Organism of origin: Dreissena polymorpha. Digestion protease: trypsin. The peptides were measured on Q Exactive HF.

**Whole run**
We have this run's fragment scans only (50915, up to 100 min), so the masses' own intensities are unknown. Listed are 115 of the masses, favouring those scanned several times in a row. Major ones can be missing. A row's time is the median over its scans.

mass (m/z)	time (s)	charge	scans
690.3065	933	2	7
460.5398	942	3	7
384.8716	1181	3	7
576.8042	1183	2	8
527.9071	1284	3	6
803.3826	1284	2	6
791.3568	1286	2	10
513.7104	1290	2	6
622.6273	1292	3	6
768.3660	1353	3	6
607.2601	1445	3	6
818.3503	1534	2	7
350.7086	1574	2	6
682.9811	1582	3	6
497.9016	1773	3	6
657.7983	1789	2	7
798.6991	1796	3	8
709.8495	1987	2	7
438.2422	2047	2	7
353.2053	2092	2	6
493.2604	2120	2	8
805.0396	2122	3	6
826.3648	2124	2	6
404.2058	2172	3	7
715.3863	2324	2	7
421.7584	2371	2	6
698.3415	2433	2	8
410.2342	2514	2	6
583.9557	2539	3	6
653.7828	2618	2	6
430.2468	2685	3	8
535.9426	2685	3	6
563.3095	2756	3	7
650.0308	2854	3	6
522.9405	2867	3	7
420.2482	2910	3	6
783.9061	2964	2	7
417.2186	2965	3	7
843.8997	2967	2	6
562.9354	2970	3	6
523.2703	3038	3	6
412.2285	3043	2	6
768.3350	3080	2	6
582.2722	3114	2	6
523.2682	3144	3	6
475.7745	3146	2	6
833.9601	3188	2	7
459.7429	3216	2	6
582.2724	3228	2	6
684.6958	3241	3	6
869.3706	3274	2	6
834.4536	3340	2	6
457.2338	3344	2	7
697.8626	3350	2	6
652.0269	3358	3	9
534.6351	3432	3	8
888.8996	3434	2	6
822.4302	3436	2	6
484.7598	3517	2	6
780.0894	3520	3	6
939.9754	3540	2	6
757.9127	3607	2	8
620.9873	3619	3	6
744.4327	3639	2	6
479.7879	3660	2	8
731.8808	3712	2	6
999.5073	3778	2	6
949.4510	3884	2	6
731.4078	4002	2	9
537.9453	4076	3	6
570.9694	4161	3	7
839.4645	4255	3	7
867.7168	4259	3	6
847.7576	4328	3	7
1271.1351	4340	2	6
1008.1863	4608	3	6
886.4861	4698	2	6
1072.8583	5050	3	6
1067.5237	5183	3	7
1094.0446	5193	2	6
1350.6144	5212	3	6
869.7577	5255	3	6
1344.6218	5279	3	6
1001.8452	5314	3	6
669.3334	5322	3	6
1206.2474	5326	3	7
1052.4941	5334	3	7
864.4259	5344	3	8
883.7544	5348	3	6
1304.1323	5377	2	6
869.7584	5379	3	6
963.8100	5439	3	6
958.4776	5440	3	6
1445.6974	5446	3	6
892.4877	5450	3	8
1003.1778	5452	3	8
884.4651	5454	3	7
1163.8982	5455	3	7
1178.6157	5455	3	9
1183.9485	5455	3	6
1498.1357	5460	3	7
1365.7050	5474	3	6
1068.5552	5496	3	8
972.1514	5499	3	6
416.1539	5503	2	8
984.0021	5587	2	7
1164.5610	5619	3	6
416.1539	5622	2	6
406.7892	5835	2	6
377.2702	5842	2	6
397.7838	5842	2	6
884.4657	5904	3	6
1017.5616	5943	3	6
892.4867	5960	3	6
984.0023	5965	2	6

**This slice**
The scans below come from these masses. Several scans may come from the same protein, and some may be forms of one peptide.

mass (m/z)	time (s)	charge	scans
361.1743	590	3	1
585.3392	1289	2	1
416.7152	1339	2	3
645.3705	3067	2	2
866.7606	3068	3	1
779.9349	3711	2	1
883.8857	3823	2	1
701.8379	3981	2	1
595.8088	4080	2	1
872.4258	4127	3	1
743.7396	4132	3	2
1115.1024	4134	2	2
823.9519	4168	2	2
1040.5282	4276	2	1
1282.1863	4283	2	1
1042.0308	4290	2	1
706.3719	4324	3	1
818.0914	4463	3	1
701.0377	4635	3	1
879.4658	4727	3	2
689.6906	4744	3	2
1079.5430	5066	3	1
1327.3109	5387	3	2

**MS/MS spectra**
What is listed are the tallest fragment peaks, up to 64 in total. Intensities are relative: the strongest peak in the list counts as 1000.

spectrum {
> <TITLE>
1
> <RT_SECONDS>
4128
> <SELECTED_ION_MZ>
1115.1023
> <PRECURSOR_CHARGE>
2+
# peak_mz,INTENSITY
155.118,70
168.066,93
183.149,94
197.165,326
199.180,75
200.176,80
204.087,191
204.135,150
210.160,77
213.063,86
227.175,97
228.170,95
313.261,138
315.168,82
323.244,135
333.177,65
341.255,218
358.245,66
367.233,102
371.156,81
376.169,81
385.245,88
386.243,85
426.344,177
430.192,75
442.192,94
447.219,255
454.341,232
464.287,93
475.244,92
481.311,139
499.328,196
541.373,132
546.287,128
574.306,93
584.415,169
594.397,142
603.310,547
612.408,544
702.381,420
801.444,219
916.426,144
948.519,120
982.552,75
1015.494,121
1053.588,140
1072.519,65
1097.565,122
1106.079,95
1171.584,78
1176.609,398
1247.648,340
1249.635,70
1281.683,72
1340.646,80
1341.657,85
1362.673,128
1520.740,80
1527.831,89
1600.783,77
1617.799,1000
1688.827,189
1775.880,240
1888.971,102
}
Peak identities:
m/z 199.180: internal-II-CO
m/z 200.176: a_2
m/z 204.135: y_2
m/z 210.160: b_2-H2O
m/z 227.175: internal-II
m/z 228.170: b_2
m/z 313.261: a_3
m/z 315.168: y_3-H2O
m/z 323.244: b_3-H2O
m/z 333.177: y_3
m/z 341.255: b_3
m/z 371.156: internal-PSAD
m/z 376.169: internal-PMF
m/z 385.245: internal-IISA
m/z 426.344: a_4
m/z 430.192: y_4-NH3
m/z 442.192: internal-PSADA
m/z 447.219: y_4
m/z 454.341: b_4
m/z 541.373: b_5
m/z 546.287: y_5
m/z 574.306: internal-PMFVV
m/z 584.415: a_6
m/z 594.397: b_6-H2O
m/z 603.310: y_6
m/z 612.408: b_6
m/z 702.381: y_7
m/z 801.444: y_8
m/z 948.519: y_9
m/z 982.552: b_10
m/z 1053.588: b_11
m/z 1106.079: p-H2O++
m/z 1176.609: y_11
m/z 1247.648: y_12
m/z 1281.683: b_13
m/z 1362.673: y_13
m/z 1520.740: y_15
m/z 1527.831: b_15
m/z 1600.783: y_16-NH3
m/z 1617.799: y_16
m/z 1688.827: y_17
m/z 1775.880: y_18
m/z 1888.971: y_19
Matches:
- KVIISAPSADAPMFVVGVNEGK: 99%
Source protein: Glyceraldehyde-3-phosphate dehydrogenase (DPMN_123012, A0A9D4GTI0)

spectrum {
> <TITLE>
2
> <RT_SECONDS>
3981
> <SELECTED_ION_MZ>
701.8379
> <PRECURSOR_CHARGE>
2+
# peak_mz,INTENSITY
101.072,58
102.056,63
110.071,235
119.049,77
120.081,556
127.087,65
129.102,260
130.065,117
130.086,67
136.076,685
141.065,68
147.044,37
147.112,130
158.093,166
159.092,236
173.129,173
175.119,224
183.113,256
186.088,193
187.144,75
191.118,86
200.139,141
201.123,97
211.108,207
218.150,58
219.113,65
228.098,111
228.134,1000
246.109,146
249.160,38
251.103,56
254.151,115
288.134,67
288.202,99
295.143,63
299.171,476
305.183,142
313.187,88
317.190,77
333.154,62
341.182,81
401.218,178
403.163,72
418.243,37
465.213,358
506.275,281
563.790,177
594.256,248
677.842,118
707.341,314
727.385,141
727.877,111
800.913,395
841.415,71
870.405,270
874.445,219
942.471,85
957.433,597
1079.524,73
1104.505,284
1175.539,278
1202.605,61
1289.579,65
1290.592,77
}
Peak identities:
m/z 102.056: E immonium
m/z 120.081: F immonium
m/z 129.102: y_1-H2O
m/z 130.086: y_1-NH3
m/z 136.076: Y immonium
m/z 147.112: y_1
m/z 158.093: internal-NA-CO
m/z 186.088: internal-NA
m/z 191.118: internal-AF-CO
m/z 200.139: a_2
m/z 201.123: y_2-NH3
m/z 211.108: b_2-NH3
m/z 218.150: y_2
m/z 219.113: internal-AF
m/z 228.134: b_2
m/z 251.103: internal-SY
m/z 299.171: b_3
m/z 305.183: y_3
m/z 333.154: internal-NAF
m/z 403.163: internal-LEC[Carbamidomethyl]
m/z 465.213: y_4
m/z 594.256: y_5
m/z 707.341: y_6
m/z 870.405: y_7
m/z 957.433: y_8
m/z 1104.505: y_9
m/z 1175.539: y_10
m/z 1289.579: y_11
m/z 1290.592: y_11 iso1
Matches:
- INAFSYLEC[Carbamidomethyl]SAK: 99%
Source protein: Uncharacterized protein (DPMN_120764, A0A9D4JQG1)

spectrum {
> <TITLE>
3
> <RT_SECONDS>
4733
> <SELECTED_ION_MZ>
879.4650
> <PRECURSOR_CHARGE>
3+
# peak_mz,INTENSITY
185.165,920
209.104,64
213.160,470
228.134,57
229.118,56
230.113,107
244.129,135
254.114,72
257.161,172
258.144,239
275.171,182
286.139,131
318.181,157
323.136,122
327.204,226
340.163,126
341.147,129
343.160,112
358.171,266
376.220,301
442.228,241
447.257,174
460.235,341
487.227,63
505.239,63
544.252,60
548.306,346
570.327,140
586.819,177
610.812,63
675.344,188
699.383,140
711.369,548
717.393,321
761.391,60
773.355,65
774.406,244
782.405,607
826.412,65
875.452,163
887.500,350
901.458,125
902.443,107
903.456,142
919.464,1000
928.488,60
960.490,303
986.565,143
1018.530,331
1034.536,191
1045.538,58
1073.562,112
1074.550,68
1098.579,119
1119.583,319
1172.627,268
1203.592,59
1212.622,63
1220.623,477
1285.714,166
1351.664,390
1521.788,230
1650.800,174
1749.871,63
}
Peak identities:
m/z 185.165: a_2
m/z 209.104: internal-HA
m/z 213.160: b_2
m/z 228.134: internal-IN
m/z 229.118: internal-VE
m/z 230.113: internal-TQ
m/z 244.129: internal-DK
m/z 257.161: y_2-H2O
m/z 258.144: y_2-NH3
m/z 275.171: y_2
m/z 286.139: internal-VEG
m/z 318.181: internal-FGI
m/z 327.204: b_3
m/z 343.160: internal-IND
m/z 358.171: internal-NDK
m/z 376.220: y_3
m/z 442.228: b_4
m/z 447.257: y_4
m/z 460.235: y_8++
m/z 505.239: internal-NDKF
m/z 548.306: y_5
m/z 570.327: b_5
m/z 586.819: b_11++
m/z 610.812: y_11++
m/z 699.383: b_6-H2O
m/z 711.369: y_6
m/z 717.393: b_6
m/z 761.391: y_14++
m/z 774.406: b_7
m/z 782.405: y_7
m/z 875.452: y_16++
m/z 887.500: b_8
m/z 901.458: y_8-H2O
m/z 902.443: y_8-NH3
m/z 919.464: y_8
m/z 960.490: y_18++
m/z 986.565: b_9
m/z 1018.530: y_9
m/z 1098.579: b_10-NH3
m/z 1119.583: y_10
m/z 1172.627: b_11
m/z 1203.592: y_11-NH3
m/z 1212.622: y_22++
m/z 1220.623: y_11
m/z 1285.714: b_12
m/z 1351.664: y_12
m/z 1521.788: y_14
m/z 1650.800: y_15
m/z 1749.871: y_16
Matches:
- VINDKFGIVEGLMTTVHAYTATQK: 99%
Source protein: Glyceraldehyde-3-phosphate dehydrogenase (DPMN_123012, A0A9D4GTI0)

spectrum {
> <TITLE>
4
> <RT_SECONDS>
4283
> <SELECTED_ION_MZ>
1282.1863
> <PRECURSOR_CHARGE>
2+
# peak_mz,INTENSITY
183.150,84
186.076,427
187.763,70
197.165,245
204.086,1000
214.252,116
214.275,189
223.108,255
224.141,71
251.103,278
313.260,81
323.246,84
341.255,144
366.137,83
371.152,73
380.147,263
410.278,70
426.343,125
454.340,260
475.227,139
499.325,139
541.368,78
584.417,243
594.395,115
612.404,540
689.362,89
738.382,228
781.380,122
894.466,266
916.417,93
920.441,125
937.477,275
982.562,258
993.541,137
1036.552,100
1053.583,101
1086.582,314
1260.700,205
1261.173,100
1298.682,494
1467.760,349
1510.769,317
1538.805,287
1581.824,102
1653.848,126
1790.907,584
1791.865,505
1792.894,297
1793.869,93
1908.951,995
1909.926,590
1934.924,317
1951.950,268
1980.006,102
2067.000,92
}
Peak identities: no ion series assigned
Matches: no reliable match

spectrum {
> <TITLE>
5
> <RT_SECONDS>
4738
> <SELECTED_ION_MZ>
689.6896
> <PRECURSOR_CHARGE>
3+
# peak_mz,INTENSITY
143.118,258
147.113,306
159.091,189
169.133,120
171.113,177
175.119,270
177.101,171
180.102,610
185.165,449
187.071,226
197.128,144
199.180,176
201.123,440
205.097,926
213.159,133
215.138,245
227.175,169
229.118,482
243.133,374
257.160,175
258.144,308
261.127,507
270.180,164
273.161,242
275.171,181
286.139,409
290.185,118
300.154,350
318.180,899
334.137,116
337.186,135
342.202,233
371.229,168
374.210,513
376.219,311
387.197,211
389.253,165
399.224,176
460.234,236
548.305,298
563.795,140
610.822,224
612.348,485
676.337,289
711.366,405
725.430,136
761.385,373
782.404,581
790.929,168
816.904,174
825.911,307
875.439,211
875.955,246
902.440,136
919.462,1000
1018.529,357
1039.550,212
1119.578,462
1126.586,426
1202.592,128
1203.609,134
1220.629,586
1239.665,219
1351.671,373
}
Relative to scan 3, this peptide measures about 569.33 Da lighter. Shared peaks include scan 3's y_8++, y_9, y_10, y_11, y_11++, y_12, y_14++ and y_16++. Moved by the same mass: scan 3's b_8 to 318.180 (b_3 here).
Peak identities:
m/z 143.118: internal-GI-CO
m/z 147.113: y_1
m/z 171.113: internal-GI
m/z 177.101: a_2
m/z 180.102: y_3-NH3++
m/z 185.165: internal-IV-CO
m/z 187.071: internal-EG
m/z 201.123: internal-TV
m/z 205.097: b_2
m/z 213.159: internal-IV
m/z 229.118: internal-VE
m/z 257.160: y_2-H2O
m/z 258.144: y_2-NH3
m/z 270.180: internal-GIV
m/z 275.171: y_2
m/z 286.139: internal-VEG
m/z 290.185: a_3
m/z 300.154: internal-EGL
m/z 318.180: b_3
m/z 342.202: internal-IVE
m/z 376.219: y_3
m/z 399.224: internal-GIVE
m/z 460.234: y_8++
m/z 548.305: y_5
m/z 610.822: y_11++
m/z 676.337: y_12++
m/z 711.366: y_6
m/z 761.385: y_14++
m/z 782.404: y_7
m/z 816.904: y_15-H2O++
m/z 825.911: y_15++
m/z 875.439: y_16++
m/z 902.440: y_8-NH3
m/z 919.462: y_8
m/z 1018.529: y_9
m/z 1119.578: y_10
m/z 1203.609: y_11-NH3
m/z 1220.629: y_11
m/z 1351.671: y_12
Matches:
- FGIVEGLMTTVHAYTATQK: 99%
Source protein: Glyceraldehyde-3-phosphate dehydrogenase (DPMN_123012, A0A9D4GTI0)
Another precursor seems to contribute: LM[Oxidation]LLLEVISGEQLPKPDR, 3+, precursor 689.72. Ions: y_1 175.119, b_2 261.127, b_3 374.210, y_3 387.197, y_5 612.348, y_6 725.430, y_9 1039.550, y_10 1126.586, y_11 1239.665

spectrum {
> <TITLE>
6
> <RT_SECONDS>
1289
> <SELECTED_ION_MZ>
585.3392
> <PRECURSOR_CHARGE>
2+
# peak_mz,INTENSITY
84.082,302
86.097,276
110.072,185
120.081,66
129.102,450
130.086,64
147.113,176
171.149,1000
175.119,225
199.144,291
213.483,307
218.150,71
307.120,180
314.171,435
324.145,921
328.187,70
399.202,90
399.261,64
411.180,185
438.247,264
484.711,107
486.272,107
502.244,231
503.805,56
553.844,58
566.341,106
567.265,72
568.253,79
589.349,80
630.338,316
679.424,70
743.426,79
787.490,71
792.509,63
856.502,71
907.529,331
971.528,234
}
Peak identities:
m/z 84.082: K-NH3 immonium
m/z 86.097: L/I immonium
m/z 110.072: H immonium
m/z 129.102: y_1-H2O
m/z 130.086: y_1-NH3
m/z 147.113: y_1
m/z 171.149: a_2
m/z 199.144: b_2
m/z 218.150: y_2
m/z 314.171: b_3
m/z 328.187: internal-VDL
m/z 438.247: y_4-CH4SO
m/z 486.272: y_8++
m/z 502.244: y_4
m/z 566.341: y_5-CH4SO
m/z 630.338: y_5
m/z 679.424: y_6-CH4SO
m/z 743.426: y_6
m/z 787.490: b_7-H2O
m/z 792.509: y_7-CH4SO
m/z 856.502: y_7
m/z 971.528: y_8
Matches:
- VVDLIKHM[Oxidation]AK: 99%
Source protein: Glyceraldehyde-3-phosphate dehydrogenase (DPMN_123012, A0A9D4GTI0)

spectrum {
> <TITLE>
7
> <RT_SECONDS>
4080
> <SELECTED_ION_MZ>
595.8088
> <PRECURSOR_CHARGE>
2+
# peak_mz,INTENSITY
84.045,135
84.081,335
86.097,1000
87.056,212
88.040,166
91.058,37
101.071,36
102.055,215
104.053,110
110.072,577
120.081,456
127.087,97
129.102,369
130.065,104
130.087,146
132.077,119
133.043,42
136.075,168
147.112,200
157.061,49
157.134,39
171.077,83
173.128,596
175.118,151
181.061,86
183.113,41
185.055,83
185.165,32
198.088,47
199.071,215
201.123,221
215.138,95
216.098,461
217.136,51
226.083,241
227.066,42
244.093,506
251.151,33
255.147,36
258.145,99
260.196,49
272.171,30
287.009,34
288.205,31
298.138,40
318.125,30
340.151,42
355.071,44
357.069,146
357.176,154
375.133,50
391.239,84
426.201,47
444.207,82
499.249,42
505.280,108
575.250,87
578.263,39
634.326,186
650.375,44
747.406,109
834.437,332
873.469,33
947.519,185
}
Peak identities:
m/z 84.045: E-H2O immonium
m/z 84.081: K-NH3 immonium
m/z 86.097: L/I immonium
m/z 87.056: a_1
m/z 102.055: E immonium
m/z 104.053: M immonium
m/z 129.102: y_1-H2O
m/z 130.087: y_1-NH3
m/z 147.112: y_1
m/z 173.128: internal-LS-CO
m/z 183.113: internal-LS-H2O
m/z 201.123: internal-LS
m/z 216.098: a_2
m/z 226.083: b_2-H2O
m/z 227.066: b_2-NH3
m/z 244.093: b_2
m/z 260.196: y_2
m/z 340.151: b_3-NH3
m/z 357.176: b_3
m/z 375.133: internal-ENM
m/z 391.239: y_3
m/z 426.201: b_4-H2O
m/z 444.207: b_4
m/z 505.280: y_4
m/z 634.326: y_5
m/z 747.406: y_6
m/z 834.437: y_7
m/z 947.519: y_8
Matches:
- NELSIENMLK: 99%
Source protein: Uncharacterized protein (DPMN_138220, A0A9D4JFE8)

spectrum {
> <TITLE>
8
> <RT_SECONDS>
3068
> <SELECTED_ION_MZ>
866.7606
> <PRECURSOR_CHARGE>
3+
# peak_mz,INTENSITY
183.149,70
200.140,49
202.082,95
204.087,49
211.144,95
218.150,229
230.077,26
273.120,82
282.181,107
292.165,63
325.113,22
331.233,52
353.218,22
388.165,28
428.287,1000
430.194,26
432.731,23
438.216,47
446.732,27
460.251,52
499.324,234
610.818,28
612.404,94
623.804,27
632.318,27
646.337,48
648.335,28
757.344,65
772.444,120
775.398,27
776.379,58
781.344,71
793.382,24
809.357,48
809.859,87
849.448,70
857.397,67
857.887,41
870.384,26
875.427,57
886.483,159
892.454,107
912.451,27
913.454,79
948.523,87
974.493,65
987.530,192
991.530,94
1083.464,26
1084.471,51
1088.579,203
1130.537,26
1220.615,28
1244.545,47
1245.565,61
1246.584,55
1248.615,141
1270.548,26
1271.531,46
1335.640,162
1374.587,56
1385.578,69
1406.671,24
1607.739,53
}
Peak identities:
m/z 183.149: internal-PL-CO
m/z 200.140: y_2-H2O
m/z 202.082: internal-SN
m/z 211.144: internal-PL
m/z 218.150: y_2
m/z 230.077: internal-DN
m/z 273.120: internal-SNA
m/z 282.181: internal-LAP
m/z 292.165: b_2
m/z 331.233: y_3
m/z 353.218: internal-APLA
m/z 388.165: internal-NC[Carbamidomethyl]L
m/z 428.287: y_4
m/z 430.194: internal-TDNV
m/z 438.216: b_7-NH3++
m/z 446.732: b_7++
m/z 499.324: y_5
m/z 612.404: y_6
m/z 623.804: b_11-NH3++
m/z 632.318: b_11++
m/z 772.444: y_7
m/z 793.382: b_6
m/z 875.427: b_7-NH3
m/z 886.483: y_8
m/z 892.454: b_7
m/z 974.493: b_8-NH3
m/z 987.530: y_9
m/z 991.530: b_8
m/z 1088.579: y_10
m/z 1246.584: b_11-NH3
m/z 1248.615: y_11
m/z 1335.640: y_12
m/z 1406.671: y_13
m/z 1607.739: y_15
Matches:
- YKK[Carbamyl]TDNVVSNASC[Carbamidomethyl]TTNC[Carbamidomethyl]LAPLAK: 80%
- YK[Carbamyl]KTDNVVSNASC[Carbamidomethyl]TTNC[Carbamidomethyl]LAPLAK: 5%
Positional isomers that this scan does not fully resolve.
Source protein: Glyceraldehyde-3-phosphate dehydrogenase (DPMN_123012, A0A9D4GTI0)

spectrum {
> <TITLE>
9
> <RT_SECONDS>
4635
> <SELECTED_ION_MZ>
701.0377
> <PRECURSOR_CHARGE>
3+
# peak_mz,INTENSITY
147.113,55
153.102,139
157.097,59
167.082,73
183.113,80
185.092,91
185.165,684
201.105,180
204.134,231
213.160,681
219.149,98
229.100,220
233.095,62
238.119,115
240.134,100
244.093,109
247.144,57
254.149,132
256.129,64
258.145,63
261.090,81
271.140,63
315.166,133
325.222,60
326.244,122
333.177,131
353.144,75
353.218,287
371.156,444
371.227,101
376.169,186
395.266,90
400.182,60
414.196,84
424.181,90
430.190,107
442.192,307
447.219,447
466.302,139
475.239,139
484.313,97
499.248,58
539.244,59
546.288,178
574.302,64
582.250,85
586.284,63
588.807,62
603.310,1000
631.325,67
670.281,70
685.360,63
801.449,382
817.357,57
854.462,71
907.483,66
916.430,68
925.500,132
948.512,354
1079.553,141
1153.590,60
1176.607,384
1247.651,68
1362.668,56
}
Compared with scan 1, the neutral mass is about 128.10 Da lighter. The peaks in common include scan 1's y_4, y_5, y_6, y_8, y_9, y_11, y_12 and y_13. Moved by the same mass: scan 1's b_3 to 213.160 (b_2 here), b_4 to 326.244 (b_3 here), b_6 to 484.313 (b_5 here), b_10 to 854.462 (b_9 here), b_11 to 925.500 (b_10 here).
Peak identities:
m/z 147.113: y_1
m/z 157.097: internal-VG
m/z 167.082: internal-PS-H2O
m/z 185.092: internal-PS
m/z 185.165: a_2
m/z 201.105: internal-PM-CO
m/z 204.134: y_2
m/z 213.160: b_2
m/z 219.149: internal-FV-CO
m/z 229.100: internal-PM
m/z 238.119: internal-SAP-H2O
m/z 244.093: internal-NE
m/z 247.144: internal-FV
m/z 256.129: internal-SAP
m/z 271.140: internal-GVN
m/z 315.166: y_3-H2O
m/z 326.244: b_3
m/z 333.177: y_3
m/z 371.156: internal-PSAD
m/z 376.169: internal-PMF
m/z 395.266: b_4-H2O
m/z 400.182: internal-GVNE
m/z 430.190: y_4-NH3
m/z 442.192: internal-PSADA
m/z 447.219: y_4
m/z 466.302: b_5-H2O
m/z 475.239: internal-PMFV
m/z 484.313: b_5
m/z 539.244: internal-PSADAP
m/z 546.288: y_5
m/z 574.302: internal-PMFVV
m/z 586.284: y_6-NH3
m/z 588.807: y_11++
m/z 603.310: y_6
m/z 631.325: internal-PMFVVG
m/z 801.449: y_8
m/z 854.462: b_9
m/z 907.483: b_10-H2O
m/z 925.500: b_10
m/z 948.512: y_9
m/z 1079.553: y_10
m/z 1153.590: b_12
m/z 1176.607: y_11
m/z 1247.651: y_12
m/z 1362.668: y_13
Matches:
- VIISAPSADAPMFVVGVNEGK: 99%
Source protein: Glyceraldehyde-3-phosphate dehydrogenase (DPMN_123012, A0A9D4GTI0)

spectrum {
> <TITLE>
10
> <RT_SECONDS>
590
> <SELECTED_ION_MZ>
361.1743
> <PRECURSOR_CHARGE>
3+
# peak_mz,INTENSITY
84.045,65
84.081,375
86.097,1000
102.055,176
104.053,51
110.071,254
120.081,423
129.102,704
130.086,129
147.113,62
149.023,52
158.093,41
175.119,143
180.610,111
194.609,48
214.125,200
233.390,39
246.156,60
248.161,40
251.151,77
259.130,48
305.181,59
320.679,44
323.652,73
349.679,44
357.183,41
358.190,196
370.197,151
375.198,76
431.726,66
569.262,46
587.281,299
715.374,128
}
Peak identities:
m/z 84.045: E-H2O immonium
m/z 84.081: K-NH3 immonium
m/z 86.097: L/I immonium
m/z 102.055: E immonium
m/z 104.053: M immonium
m/z 110.071: H immonium
m/z 129.102: y_1-H2O
m/z 130.086: y_1-NH3
m/z 147.113: y_1
m/z 194.609: b_3++
m/z 248.161: y_2
m/z 251.151: b_2
m/z 259.130: b_4++
m/z 305.181: y_3
m/z 323.652: b_5++
m/z 370.197: b_3-H2O
Matches:
- HLHEEMGTK: 99%
Source protein: Uncharacterized protein (DPMN_138220, A0A9D4JFE8)

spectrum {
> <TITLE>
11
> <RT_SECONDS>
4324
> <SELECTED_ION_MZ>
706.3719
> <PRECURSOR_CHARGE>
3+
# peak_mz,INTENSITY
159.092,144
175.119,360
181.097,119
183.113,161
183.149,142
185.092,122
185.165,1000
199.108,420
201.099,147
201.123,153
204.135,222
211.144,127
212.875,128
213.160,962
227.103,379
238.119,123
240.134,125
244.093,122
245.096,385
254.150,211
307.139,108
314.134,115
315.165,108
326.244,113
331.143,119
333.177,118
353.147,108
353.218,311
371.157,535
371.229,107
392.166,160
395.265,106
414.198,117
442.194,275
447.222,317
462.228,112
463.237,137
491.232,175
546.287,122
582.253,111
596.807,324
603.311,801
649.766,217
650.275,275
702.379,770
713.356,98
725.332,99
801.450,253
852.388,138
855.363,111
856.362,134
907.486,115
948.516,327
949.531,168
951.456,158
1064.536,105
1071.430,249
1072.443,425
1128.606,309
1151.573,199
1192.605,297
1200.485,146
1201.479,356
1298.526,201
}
Relative to scan 9, this peptide measures about 16.00 Da heavier. Recurring here: that scan's b_3, y_2, y_3, y_4, y_5, y_6, y_8 and y_9. Moved by the same mass, divided by the ion's charge: scan 9's y_11 to 1192.605, y_11++ to 596.807.
Peak identities:
m/z 183.113: internal-IS-H2O
m/z 185.092: internal-PS
m/z 185.165: a_2
m/z 201.123: internal-IS
m/z 204.135: y_2
m/z 213.160: b_2
m/z 244.093: internal-NE
m/z 245.096: internal-PM[Oxidation]
m/z 315.165: y_3-H2O
m/z 326.244: b_3
m/z 333.177: y_3
m/z 371.157: internal-PSAD
m/z 392.166: internal-PM[Oxidation]F
m/z 395.265: b_4-H2O
m/z 442.194: internal-PSADA
m/z 447.222: y_4
m/z 491.232: internal-PM[Oxidation]FV
m/z 546.287: y_5
m/z 596.807: y_11++
m/z 603.311: y_6
m/z 702.379: y_7
m/z 801.450: y_8
m/z 907.486: b_10-H2O
m/z 948.516: y_9
m/z 1128.606: y_11-CH4SO
m/z 1151.573: b_12-H2O
m/z 1192.605: y_11
Matches:
- VIISAPSADAPM[Oxidation]FVVGVNEGK: 99%
Source protein: Glyceraldehyde-3-phosphate dehydrogenase (DPMN_123012, A0A9D4GTI0)

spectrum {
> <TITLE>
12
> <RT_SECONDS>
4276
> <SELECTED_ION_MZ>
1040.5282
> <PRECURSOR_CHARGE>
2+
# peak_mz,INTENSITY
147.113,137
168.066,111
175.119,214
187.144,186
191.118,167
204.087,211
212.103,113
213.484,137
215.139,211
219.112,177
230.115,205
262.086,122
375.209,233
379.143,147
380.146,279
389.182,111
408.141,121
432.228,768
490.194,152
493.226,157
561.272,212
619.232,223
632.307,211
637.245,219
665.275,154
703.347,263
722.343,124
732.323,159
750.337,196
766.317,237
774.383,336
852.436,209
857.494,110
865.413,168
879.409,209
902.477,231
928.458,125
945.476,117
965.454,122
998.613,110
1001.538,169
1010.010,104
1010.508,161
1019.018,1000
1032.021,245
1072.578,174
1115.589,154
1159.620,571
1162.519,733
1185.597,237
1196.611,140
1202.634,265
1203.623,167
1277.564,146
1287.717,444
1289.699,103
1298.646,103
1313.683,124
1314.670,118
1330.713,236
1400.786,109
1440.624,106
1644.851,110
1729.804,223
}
Peak identities:
m/z 147.113: y_1
m/z 212.103: b_3-H2O
m/z 230.115: b_3
m/z 375.209: y_3
m/z 380.146: internal-TYD
m/z 408.141: internal-YDE
m/z 432.228: y_4
m/z 490.194: b_5-H2O
m/z 561.272: y_5
m/z 619.232: b_6-H2O
m/z 632.307: y_6
m/z 637.245: b_6
m/z 703.347: y_7
m/z 732.323: b_7-H2O
m/z 750.337: b_7
m/z 774.383: y_8
m/z 902.477: y_9
m/z 1001.538: y_10
m/z 1032.021: p-NH3++
m/z 1072.578: y_11
m/z 1159.620: y_12
m/z 1313.683: y_13-NH3
m/z 1330.713: y_13
Matches:
- GATYDEIK[Carbamyl]SAVKAAAEGPMK: 80%
- GATYDEIKSAVK[Carbamyl]AAAEGPMK: 5%
Positional isomers that this scan does not fully resolve.
Source protein: Glyceraldehyde-3-phosphate dehydrogenase (DPMN_123012, A0A9D4GTI0)

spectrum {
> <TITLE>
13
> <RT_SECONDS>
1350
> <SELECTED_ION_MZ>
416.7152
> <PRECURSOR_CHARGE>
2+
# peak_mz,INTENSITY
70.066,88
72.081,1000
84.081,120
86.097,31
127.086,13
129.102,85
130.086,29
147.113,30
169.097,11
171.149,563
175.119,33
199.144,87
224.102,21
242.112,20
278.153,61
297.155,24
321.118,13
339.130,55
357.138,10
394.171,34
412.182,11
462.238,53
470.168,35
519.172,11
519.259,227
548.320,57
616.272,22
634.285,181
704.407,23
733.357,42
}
Peak identities:
m/z 70.066: P immonium
m/z 72.081: V immonium
m/z 84.081: K-NH3 immonium
m/z 129.102: y_1-H2O
m/z 130.086: y_1-NH3
m/z 147.113: y_1
m/z 171.149: a_2
m/z 199.144: b_2
m/z 224.102: internal-GPS-H2O
m/z 242.112: internal-GPS
m/z 278.153: y_2
m/z 357.138: internal-DGPS
m/z 462.238: y_4
m/z 519.259: y_5
m/z 616.272: y_6-H2O
m/z 634.285: y_6
m/z 733.357: y_7
Matches:
- VVDGPSMK: 99%
Source protein: Glyceraldehyde-3-phosphate dehydrogenase (DPMN_123012, A0A9D4GTI0)

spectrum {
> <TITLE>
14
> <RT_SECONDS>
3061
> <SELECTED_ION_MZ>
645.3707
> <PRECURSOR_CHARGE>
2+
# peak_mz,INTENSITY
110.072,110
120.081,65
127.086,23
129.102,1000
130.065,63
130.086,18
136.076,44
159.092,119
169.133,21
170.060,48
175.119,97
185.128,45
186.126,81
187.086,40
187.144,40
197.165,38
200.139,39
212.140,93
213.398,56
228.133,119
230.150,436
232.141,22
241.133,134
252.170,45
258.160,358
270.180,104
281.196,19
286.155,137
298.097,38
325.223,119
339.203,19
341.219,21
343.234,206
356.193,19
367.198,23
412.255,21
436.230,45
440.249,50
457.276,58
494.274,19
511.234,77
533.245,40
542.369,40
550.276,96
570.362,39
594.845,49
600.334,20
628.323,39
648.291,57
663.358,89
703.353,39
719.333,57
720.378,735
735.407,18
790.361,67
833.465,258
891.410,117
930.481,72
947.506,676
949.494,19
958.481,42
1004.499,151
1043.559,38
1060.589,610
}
Peak identities:
m/z 120.081: F immonium
m/z 175.119: y_1
m/z 200.139: internal-IN-CO
m/z 212.140: b_2-H2O
m/z 228.133: internal-IN
m/z 230.150: b_2
m/z 232.141: y_2
m/z 325.223: b_3-H2O
m/z 341.219: internal-INI
m/z 343.234: b_3
m/z 436.230: y_4
m/z 440.249: b_4-NH3
m/z 457.276: b_4
m/z 533.245: y_5-NH3
m/z 542.369: a_5
m/z 550.276: y_5
m/z 570.362: b_5
m/z 594.845: y_11++
m/z 663.358: y_6
m/z 703.353: y_7-NH3
m/z 720.378: y_7
m/z 833.465: y_8
m/z 930.481: y_9-NH3
m/z 947.506: y_9
m/z 1043.559: y_10-NH3
m/z 1060.589: y_10
Matches:
- TKINIGINGFGR: 99%
Source protein: Glyceraldehyde-3-phosphate dehydrogenase (DPMN_123012, A0A9D4GTI0)

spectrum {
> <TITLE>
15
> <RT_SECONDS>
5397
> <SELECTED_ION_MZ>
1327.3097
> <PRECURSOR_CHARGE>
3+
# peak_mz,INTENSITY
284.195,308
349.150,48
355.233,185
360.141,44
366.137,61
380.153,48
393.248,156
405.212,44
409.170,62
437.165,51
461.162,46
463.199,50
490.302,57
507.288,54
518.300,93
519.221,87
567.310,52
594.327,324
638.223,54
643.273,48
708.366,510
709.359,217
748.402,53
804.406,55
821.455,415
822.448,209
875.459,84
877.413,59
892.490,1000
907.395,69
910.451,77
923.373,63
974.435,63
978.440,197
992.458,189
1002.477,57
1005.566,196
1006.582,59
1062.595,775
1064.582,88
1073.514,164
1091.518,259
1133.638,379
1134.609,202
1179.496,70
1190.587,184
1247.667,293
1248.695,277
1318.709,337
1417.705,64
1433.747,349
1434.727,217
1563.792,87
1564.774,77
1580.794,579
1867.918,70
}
Peak identities:
m/z 284.195: b_3
m/z 349.150: internal-SNF
m/z 355.233: b_4
m/z 360.141: internal-TEE
m/z 393.248: y_3
m/z 437.165: internal-SSDF
m/z 490.302: a_5
m/z 507.288: y_4
m/z 518.300: b_5
m/z 567.310: y_11++
m/z 594.327: y_5
m/z 708.366: y_6
m/z 748.402: b_7
m/z 821.455: y_7
m/z 875.459: y_8-NH3
m/z 877.413: b_8
m/z 892.490: y_8
m/z 974.435: b_9-H2O
m/z 992.458: b_9
m/z 1005.566: y_9
m/z 1062.595: y_10
m/z 1073.514: b_10-H2O
m/z 1091.518: b_10
m/z 1133.638: y_11
m/z 1190.587: b_11
m/z 1247.667: y_12
m/z 1318.709: y_13
m/z 1433.747: y_14
m/z 1563.792: y_15-NH3
m/z 1580.794: y_15
m/z 1867.918: y_18
Matches:
- GILAYTEEDVVSSDFIGDSNSSIFDANAGIALNSNFVK: 99%
Source protein: Glyceraldehyde-3-phosphate dehydrogenase (DPMN_123012, A0A9D4GTI0)

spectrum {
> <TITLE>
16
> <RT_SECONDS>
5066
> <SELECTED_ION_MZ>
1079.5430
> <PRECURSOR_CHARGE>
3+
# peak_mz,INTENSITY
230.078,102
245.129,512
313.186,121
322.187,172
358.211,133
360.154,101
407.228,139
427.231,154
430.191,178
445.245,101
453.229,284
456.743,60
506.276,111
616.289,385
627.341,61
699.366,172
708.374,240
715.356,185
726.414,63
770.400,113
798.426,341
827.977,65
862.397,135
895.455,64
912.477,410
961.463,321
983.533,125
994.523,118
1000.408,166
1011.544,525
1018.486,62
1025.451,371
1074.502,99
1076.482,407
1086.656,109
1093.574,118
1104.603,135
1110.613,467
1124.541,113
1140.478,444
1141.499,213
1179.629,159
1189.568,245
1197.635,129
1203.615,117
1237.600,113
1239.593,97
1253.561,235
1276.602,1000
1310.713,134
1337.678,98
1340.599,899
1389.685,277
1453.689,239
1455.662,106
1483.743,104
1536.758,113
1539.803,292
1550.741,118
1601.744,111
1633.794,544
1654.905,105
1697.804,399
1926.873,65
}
Peak identities:
m/z 230.078: internal-ND
m/z 245.129: internal-PF
m/z 313.186: internal-VNV
m/z 322.187: y_2
m/z 358.211: internal-PFI
m/z 360.154: internal-DPF
m/z 430.191: internal-SIND
m/z 445.245: internal-PFIS
m/z 453.229: y_3
m/z 456.743: b_9++
m/z 506.276: b_10++
m/z 616.289: y_4
m/z 699.366: b_7
m/z 715.356: y_5
m/z 770.400: b_15++
m/z 798.426: b_8
m/z 862.397: y_6
m/z 895.455: b_9-NH3
m/z 912.477: b_9
m/z 961.463: y_7-CH4SO
m/z 983.533: b_19-H2O++
m/z 994.523: b_10-NH3
m/z 1011.544: b_10
m/z 1025.451: y_7
m/z 1076.482: y_8-CH4SO
m/z 1093.574: b_11-NH3
m/z 1110.613: b_11
m/z 1140.478: y_8
m/z 1179.629: b_12-H2O
m/z 1189.568: y_9-CH4SO
m/z 1197.635: b_12
m/z 1253.561: y_9
m/z 1276.602: y_10-CH4SO
m/z 1310.713: b_13
m/z 1340.599: y_10
m/z 1389.685: y_11-CH4SO
m/z 1453.689: y_11
m/z 1536.758: y_12-CH4SO
m/z 1539.803: b_15
m/z 1633.794: y_13-CH4SO
m/z 1697.804: y_13
m/z 1926.873: y_15
Matches:
- AALEKGEVNVVSINDPFISLDYM[Oxidation]VYMFR: 99%
Source protein: Glyceraldehyde-3-phosphate dehydrogenase (DPMN_123012, A0A9D4GTI0)

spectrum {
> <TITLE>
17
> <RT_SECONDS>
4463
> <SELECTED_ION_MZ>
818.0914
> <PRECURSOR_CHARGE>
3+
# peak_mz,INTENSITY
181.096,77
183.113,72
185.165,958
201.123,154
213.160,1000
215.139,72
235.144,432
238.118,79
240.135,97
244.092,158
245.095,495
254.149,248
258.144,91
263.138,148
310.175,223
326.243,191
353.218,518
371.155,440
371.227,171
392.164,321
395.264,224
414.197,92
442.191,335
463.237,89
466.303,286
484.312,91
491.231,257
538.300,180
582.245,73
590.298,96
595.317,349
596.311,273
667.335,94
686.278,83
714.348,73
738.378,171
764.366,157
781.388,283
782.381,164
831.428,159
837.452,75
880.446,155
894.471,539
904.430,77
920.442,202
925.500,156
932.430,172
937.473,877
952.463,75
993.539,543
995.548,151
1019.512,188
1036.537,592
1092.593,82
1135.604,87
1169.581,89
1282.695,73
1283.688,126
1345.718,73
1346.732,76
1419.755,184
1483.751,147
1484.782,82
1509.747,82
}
Peak identities: no ion series assigned
Matches: none found

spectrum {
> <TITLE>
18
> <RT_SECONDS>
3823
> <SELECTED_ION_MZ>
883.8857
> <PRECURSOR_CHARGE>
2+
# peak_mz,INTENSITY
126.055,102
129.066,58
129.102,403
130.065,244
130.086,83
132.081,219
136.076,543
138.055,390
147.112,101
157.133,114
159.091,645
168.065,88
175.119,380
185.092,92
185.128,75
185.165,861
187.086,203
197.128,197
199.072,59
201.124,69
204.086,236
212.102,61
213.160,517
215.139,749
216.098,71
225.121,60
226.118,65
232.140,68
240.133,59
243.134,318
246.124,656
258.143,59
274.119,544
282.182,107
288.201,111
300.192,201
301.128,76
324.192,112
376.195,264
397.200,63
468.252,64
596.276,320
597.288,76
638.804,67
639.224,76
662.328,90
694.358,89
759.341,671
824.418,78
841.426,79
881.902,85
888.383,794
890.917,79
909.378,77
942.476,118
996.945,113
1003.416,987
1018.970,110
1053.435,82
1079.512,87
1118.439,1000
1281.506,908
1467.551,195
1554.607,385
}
Peak identities:
m/z 136.076: Y immonium
m/z 159.091: W immonium
m/z 175.119: y_1
m/z 185.165: a_2
m/z 213.160: b_2
m/z 246.124: internal-SW-CO
m/z 274.119: internal-SW
m/z 282.182: b_3-H2O
m/z 300.192: b_3
m/z 376.195: y_3
m/z 596.276: y_5
m/z 759.341: y_6
m/z 888.383: y_7
m/z 1003.416: y_8
m/z 1118.439: y_9
m/z 1281.506: y_10
m/z 1554.607: y_12
Matches:
- LVSWYDN[Deamidated]EYGYSNR: 99%
Source protein: Glyceraldehyde-3-phosphate dehydrogenase (DPMN_123012, A0A9D4GTI0)

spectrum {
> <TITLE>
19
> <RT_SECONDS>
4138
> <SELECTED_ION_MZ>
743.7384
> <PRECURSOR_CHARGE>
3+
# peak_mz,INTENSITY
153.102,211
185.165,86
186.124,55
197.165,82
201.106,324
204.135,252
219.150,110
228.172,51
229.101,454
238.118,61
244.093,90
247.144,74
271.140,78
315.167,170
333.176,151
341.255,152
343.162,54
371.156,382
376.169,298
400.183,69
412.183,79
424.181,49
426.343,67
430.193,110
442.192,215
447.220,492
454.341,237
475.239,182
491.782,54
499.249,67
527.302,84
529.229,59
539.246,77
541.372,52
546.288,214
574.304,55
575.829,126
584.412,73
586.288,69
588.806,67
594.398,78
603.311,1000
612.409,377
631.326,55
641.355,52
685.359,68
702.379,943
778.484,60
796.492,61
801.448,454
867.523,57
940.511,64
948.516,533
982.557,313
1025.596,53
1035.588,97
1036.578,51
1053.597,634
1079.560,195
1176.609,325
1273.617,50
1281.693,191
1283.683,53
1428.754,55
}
The same neutral mass as scan 1, at another charge and at about the same time. Shared peaks include that scan's y_3, y_4, y_5, y_6, y_7, y_8, y_9 and y_11.
Peak identities:
m/z 186.124: y_2-H2O
m/z 201.106: internal-PM-CO
m/z 204.135: y_2
m/z 219.150: internal-FV-CO
m/z 228.172: b_2
m/z 229.101: internal-PM
m/z 244.093: internal-NE
m/z 247.144: internal-FV
m/z 271.140: internal-GVN
m/z 315.167: y_3-H2O
m/z 333.176: y_3
m/z 341.255: b_3
m/z 343.162: internal-VNE
m/z 371.156: internal-PSAD
m/z 376.169: internal-PMF
m/z 400.183: internal-GVNE
m/z 426.343: a_4
m/z 430.193: y_4-NH3
m/z 442.192: internal-PSADA
m/z 447.220: y_4
m/z 454.341: b_4
m/z 475.239: internal-PMFV
m/z 491.782: b_10++
m/z 527.302: b_11++
m/z 539.246: internal-PSADAP
m/z 541.372: b_5
m/z 546.288: y_5
m/z 574.304: internal-PMFVV
m/z 575.829: b_12++
m/z 584.412: a_6
m/z 586.288: y_6-NH3
m/z 588.806: y_11++
m/z 594.398: b_6-H2O
m/z 603.311: y_6
m/z 612.409: b_6
m/z 631.326: internal-PMFVVG
m/z 641.355: b_13++
m/z 685.359: y_7-NH3
m/z 702.379: y_7
m/z 778.484: b_8-H2O
m/z 796.492: b_8
m/z 801.448: y_8
m/z 867.523: b_9
m/z 940.511: b_19-NH3++
m/z 948.516: y_9
m/z 982.557: b_10
m/z 1025.596: a_11
m/z 1035.588: b_11-H2O
m/z 1036.578: b_11-NH3
m/z 1053.597: b_11
m/z 1079.560: y_10
m/z 1176.609: y_11
m/z 1281.693: b_13
m/z 1428.754: b_14
Matches:
- KVIISAPSADAPMFVVGVNEGK: 99%
Source protein: Glyceraldehyde-3-phosphate dehydrogenase (DPMN_123012, A0A9D4GTI0)

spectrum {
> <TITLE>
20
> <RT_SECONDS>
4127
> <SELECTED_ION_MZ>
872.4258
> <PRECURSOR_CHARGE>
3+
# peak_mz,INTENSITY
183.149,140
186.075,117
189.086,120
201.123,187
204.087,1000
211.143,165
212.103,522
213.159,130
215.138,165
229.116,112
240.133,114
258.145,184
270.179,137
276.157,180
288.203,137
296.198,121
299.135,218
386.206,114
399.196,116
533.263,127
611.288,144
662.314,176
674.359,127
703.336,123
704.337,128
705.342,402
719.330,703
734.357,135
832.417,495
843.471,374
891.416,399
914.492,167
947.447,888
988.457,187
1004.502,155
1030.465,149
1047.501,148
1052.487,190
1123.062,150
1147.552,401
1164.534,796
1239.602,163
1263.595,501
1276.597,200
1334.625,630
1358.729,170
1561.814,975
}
Peak identities:
m/z 533.263: y_4
m/z 611.288: b_11-H2O++
m/z 662.314: y_5
m/z 719.330: y_6
m/z 734.357: b_13++
m/z 832.417: y_7
m/z 947.447: y_8
m/z 1147.552: y_10
m/z 1239.602: b_11
m/z 1276.597: y_11
Matches:
- VDKHPEADSLFVETVDLGEQETR at M+1: 90%
Source protein: Tyrosine--tRNA ligase (DPMN_053315, A0A9D4CL67)

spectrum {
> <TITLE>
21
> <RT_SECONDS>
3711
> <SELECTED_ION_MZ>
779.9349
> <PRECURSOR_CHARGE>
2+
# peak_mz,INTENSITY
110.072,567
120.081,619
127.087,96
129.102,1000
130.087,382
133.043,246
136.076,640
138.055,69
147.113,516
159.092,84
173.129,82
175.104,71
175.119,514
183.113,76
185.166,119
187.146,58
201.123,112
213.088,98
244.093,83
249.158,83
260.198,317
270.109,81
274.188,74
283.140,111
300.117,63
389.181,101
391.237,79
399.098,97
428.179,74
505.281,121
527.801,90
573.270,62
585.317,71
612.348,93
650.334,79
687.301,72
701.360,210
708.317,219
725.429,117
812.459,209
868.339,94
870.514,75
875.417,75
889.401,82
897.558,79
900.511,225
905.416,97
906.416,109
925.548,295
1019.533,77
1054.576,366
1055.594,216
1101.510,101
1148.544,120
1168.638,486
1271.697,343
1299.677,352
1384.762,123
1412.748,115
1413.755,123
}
Against scan 7, this peptide measures about 368.25 Da heavier. Shared peaks include that scan's y_1, y_2, y_3 and y_4. Moved by the same mass: scan 7's b_2 to 612.348 (b_5 here), b_3 to 725.429 (b_6 here), b_4 to 812.459 (b_7 here).
Peak identities:
m/z 129.102: y_1-H2O
m/z 130.087: y_1-NH3
m/z 147.113: y_1
m/z 185.166: a_2
m/z 260.198: y_2
m/z 391.237: y_3
m/z 505.281: y_4
m/z 527.801: b_9++
m/z 612.348: b_5
m/z 650.334: b_11++
m/z 725.429: b_6
m/z 812.459: b_7
m/z 897.558: a_8
m/z 925.548: b_8
m/z 1054.576: b_9
m/z 1168.638: b_10
m/z 1299.677: b_11
m/z 1384.762: a_12
m/z 1412.748: b_12
m/z 1413.755: b_12 iso1
Matches:
- VLRNELSIENMLK: 99%
Source protein: Uncharacterized protein (DPMN_138220, A0A9D4JFE8)

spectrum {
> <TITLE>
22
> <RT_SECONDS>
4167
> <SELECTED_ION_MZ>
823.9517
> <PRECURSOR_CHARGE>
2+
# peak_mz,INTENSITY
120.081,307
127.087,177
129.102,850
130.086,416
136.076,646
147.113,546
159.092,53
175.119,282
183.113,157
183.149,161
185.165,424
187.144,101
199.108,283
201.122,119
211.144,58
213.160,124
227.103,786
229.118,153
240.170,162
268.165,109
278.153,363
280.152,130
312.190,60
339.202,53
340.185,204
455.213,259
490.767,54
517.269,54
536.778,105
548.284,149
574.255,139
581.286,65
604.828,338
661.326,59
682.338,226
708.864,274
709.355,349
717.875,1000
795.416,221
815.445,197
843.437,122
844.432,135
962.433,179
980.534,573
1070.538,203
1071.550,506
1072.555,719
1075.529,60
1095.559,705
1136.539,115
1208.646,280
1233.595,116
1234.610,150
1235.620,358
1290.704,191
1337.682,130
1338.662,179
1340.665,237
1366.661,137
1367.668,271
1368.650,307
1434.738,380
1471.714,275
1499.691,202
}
Peak identities:
m/z 120.081: F immonium
m/z 175.119: y_1
m/z 185.165: a_2
m/z 213.160: b_2
m/z 340.185: internal-IPE
m/z 455.213: internal-PELN[Deamidated]
m/z 490.767: y_9++
m/z 548.284: y_10++
m/z 581.286: y_5
m/z 604.828: y_11++
m/z 682.338: y_6
m/z 708.864: y_13-H2O++
m/z 709.355: y_13-NH3++
m/z 717.875: y_13++
m/z 795.416: y_7
m/z 980.534: y_9
m/z 1095.559: y_10
m/z 1208.646: y_11
m/z 1337.682: y_12
m/z 1434.738: y_13
Matches:
- VIPELN[Deamidated]GKLTGMAFR: 99%
Source protein: Glyceraldehyde-3-phosphate dehydrogenase (DPMN_123012, A0A9D4GTI0)

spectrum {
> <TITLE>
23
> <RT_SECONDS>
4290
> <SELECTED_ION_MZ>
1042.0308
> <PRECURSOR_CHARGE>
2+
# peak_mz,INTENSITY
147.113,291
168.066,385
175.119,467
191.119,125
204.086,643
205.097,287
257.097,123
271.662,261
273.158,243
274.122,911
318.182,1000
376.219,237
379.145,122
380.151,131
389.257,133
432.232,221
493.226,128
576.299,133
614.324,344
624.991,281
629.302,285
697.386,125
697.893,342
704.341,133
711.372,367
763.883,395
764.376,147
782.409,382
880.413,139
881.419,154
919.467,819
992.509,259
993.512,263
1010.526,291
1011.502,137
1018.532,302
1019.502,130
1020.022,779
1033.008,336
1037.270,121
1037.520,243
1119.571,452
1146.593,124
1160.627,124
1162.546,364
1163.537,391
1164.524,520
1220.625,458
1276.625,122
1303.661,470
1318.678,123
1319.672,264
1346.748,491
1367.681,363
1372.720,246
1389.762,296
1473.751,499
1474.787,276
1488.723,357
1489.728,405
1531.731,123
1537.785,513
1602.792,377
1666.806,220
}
Compared with scan 5, this peptide measures about 16.00 Da heavier. Recurring here: that scan's y_1, y_3, y_6, y_7, y_8, y_9, y_10 and y_11. Shifted by that mass: that scan's y_12 to 1367.681.
Peak identities:
m/z 147.113: y_1
m/z 205.097: b_2
m/z 318.182: b_3
m/z 376.219: y_3
m/z 711.372: y_6
m/z 782.409: y_7
m/z 919.467: y_8
m/z 1018.532: y_9
m/z 1033.008: p-H2O++
m/z 1119.571: y_10
m/z 1146.593: b_11-H2O
m/z 1220.625: y_11
m/z 1303.661: y_12-CH4SO
m/z 1367.681: y_12
m/z 1372.720: b_13
m/z 1537.785: y_14
m/z 1666.806: y_15
Matches:
- FGIVEGLM[Oxidation]TTVHAYTATQK: 99%
Source protein: Glyceraldehyde-3-phosphate dehydrogenase (DPMN_123012, A0A9D4GTI0)

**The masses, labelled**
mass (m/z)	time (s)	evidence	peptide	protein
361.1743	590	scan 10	HLHEEMGTK	Uncharacterized protein (A0A9D4JFE8)
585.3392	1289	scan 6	VVDLIKHM[Oxidation]AK	Glyceraldehyde-3-phosphate dehydrogenase (A0A9D4GTI0)
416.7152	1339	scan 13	VVDGPSMK	Glyceraldehyde-3-phosphate dehydrogenase (A0A9D4GTI0)
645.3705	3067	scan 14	TKINIGINGFGR	Glyceraldehyde-3-phosphate dehydrogenase (A0A9D4GTI0)
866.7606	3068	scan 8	YKK[Carbamyl]TDNVVSNASC[Carbamidomethyl]TTNC[Carbamidomethyl]LAPLAK (site uncertain)	Glyceraldehyde-3-phosphate dehydrogenase (A0A9D4GTI0)
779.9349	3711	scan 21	VLRNELSIENMLK	Uncharacterized protein (A0A9D4JFE8)
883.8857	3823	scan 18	LVSWYDN[Deamidated]EYGYSNR	Glyceraldehyde-3-phosphate dehydrogenase (A0A9D4GTI0)
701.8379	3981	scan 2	INAFSYLEC[Carbamidomethyl]SAK	Uncharacterized protein (A0A9D4JQG1)
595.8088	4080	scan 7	NELSIENMLK	Uncharacterized protein (A0A9D4JFE8)
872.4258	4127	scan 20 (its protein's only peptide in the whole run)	VDKHPEADSLFVETVDLGEQETR at M+1	Tyrosine--tRNA ligase (A0A9D4CL67) (rests on one peptide)
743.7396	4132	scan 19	KVIISAPSADAPMFVVGVNEGK	Glyceraldehyde-3-phosphate dehydrogenase (A0A9D4GTI0)
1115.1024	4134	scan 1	KVIISAPSADAPMFVVGVNEGK	Glyceraldehyde-3-phosphate dehydrogenase (A0A9D4GTI0)
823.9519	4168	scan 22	VIPELN[Deamidated]GKLTGMAFR	Glyceraldehyde-3-phosphate dehydrogenase (A0A9D4GTI0)
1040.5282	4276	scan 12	GATYDEIK[Carbamyl]SAVKAAAEGPMK (site uncertain)	Glyceraldehyde-3-phosphate dehydrogenase (A0A9D4GTI0)
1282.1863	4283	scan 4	unlabelled	-
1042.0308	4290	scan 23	FGIVEGLM[Oxidation]TTVHAYTATQK	Glyceraldehyde-3-phosphate dehydrogenase (A0A9D4GTI0)
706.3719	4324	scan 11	VIISAPSADAPM[Oxidation]FVVGVNEGK	Glyceraldehyde-3-phosphate dehydrogenase (A0A9D4GTI0)
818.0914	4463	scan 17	unlabelled	-
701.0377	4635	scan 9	VIISAPSADAPMFVVGVNEGK	Glyceraldehyde-3-phosphate dehydrogenase (A0A9D4GTI0)
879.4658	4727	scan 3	VINDKFGIVEGLMTTVHAYTATQK	Glyceraldehyde-3-phosphate dehydrogenase (A0A9D4GTI0)
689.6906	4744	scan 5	FGIVEGLMTTVHAYTATQK	Glyceraldehyde-3-phosphate dehydrogenase (A0A9D4GTI0)
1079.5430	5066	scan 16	AALEKGEVNVVSINDPFISLDYM[Oxidation]VYMFR	Glyceraldehyde-3-phosphate dehydrogenase (A0A9D4GTI0)
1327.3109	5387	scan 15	GILAYTEEDVVSSDFIGDSNSSIFDANAGIALNSNFVK	Glyceraldehyde-3-phosphate dehydrogenase (A0A9D4GTI0)

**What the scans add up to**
- Scans 1, 3, 5, 6, 8, 9, 11, 12, 13, 14, 15, 16, 18, 19, 22 and 23: 13 peptides of Glyceraldehyde-3-phosphate dehydrogenase (DPMN_123012, A0A9D4GTI0). These scans cover residues 2-13, 21-48, 118-194, 220-234 and 252-333 of its 337 residues.
- Scans 7, 10 and 21: 3 peptides of Uncharacterized protein (DPMN_138220, A0A9D4JFE8). These scans cover residues 41-53 and 107-115 of its 156 residues.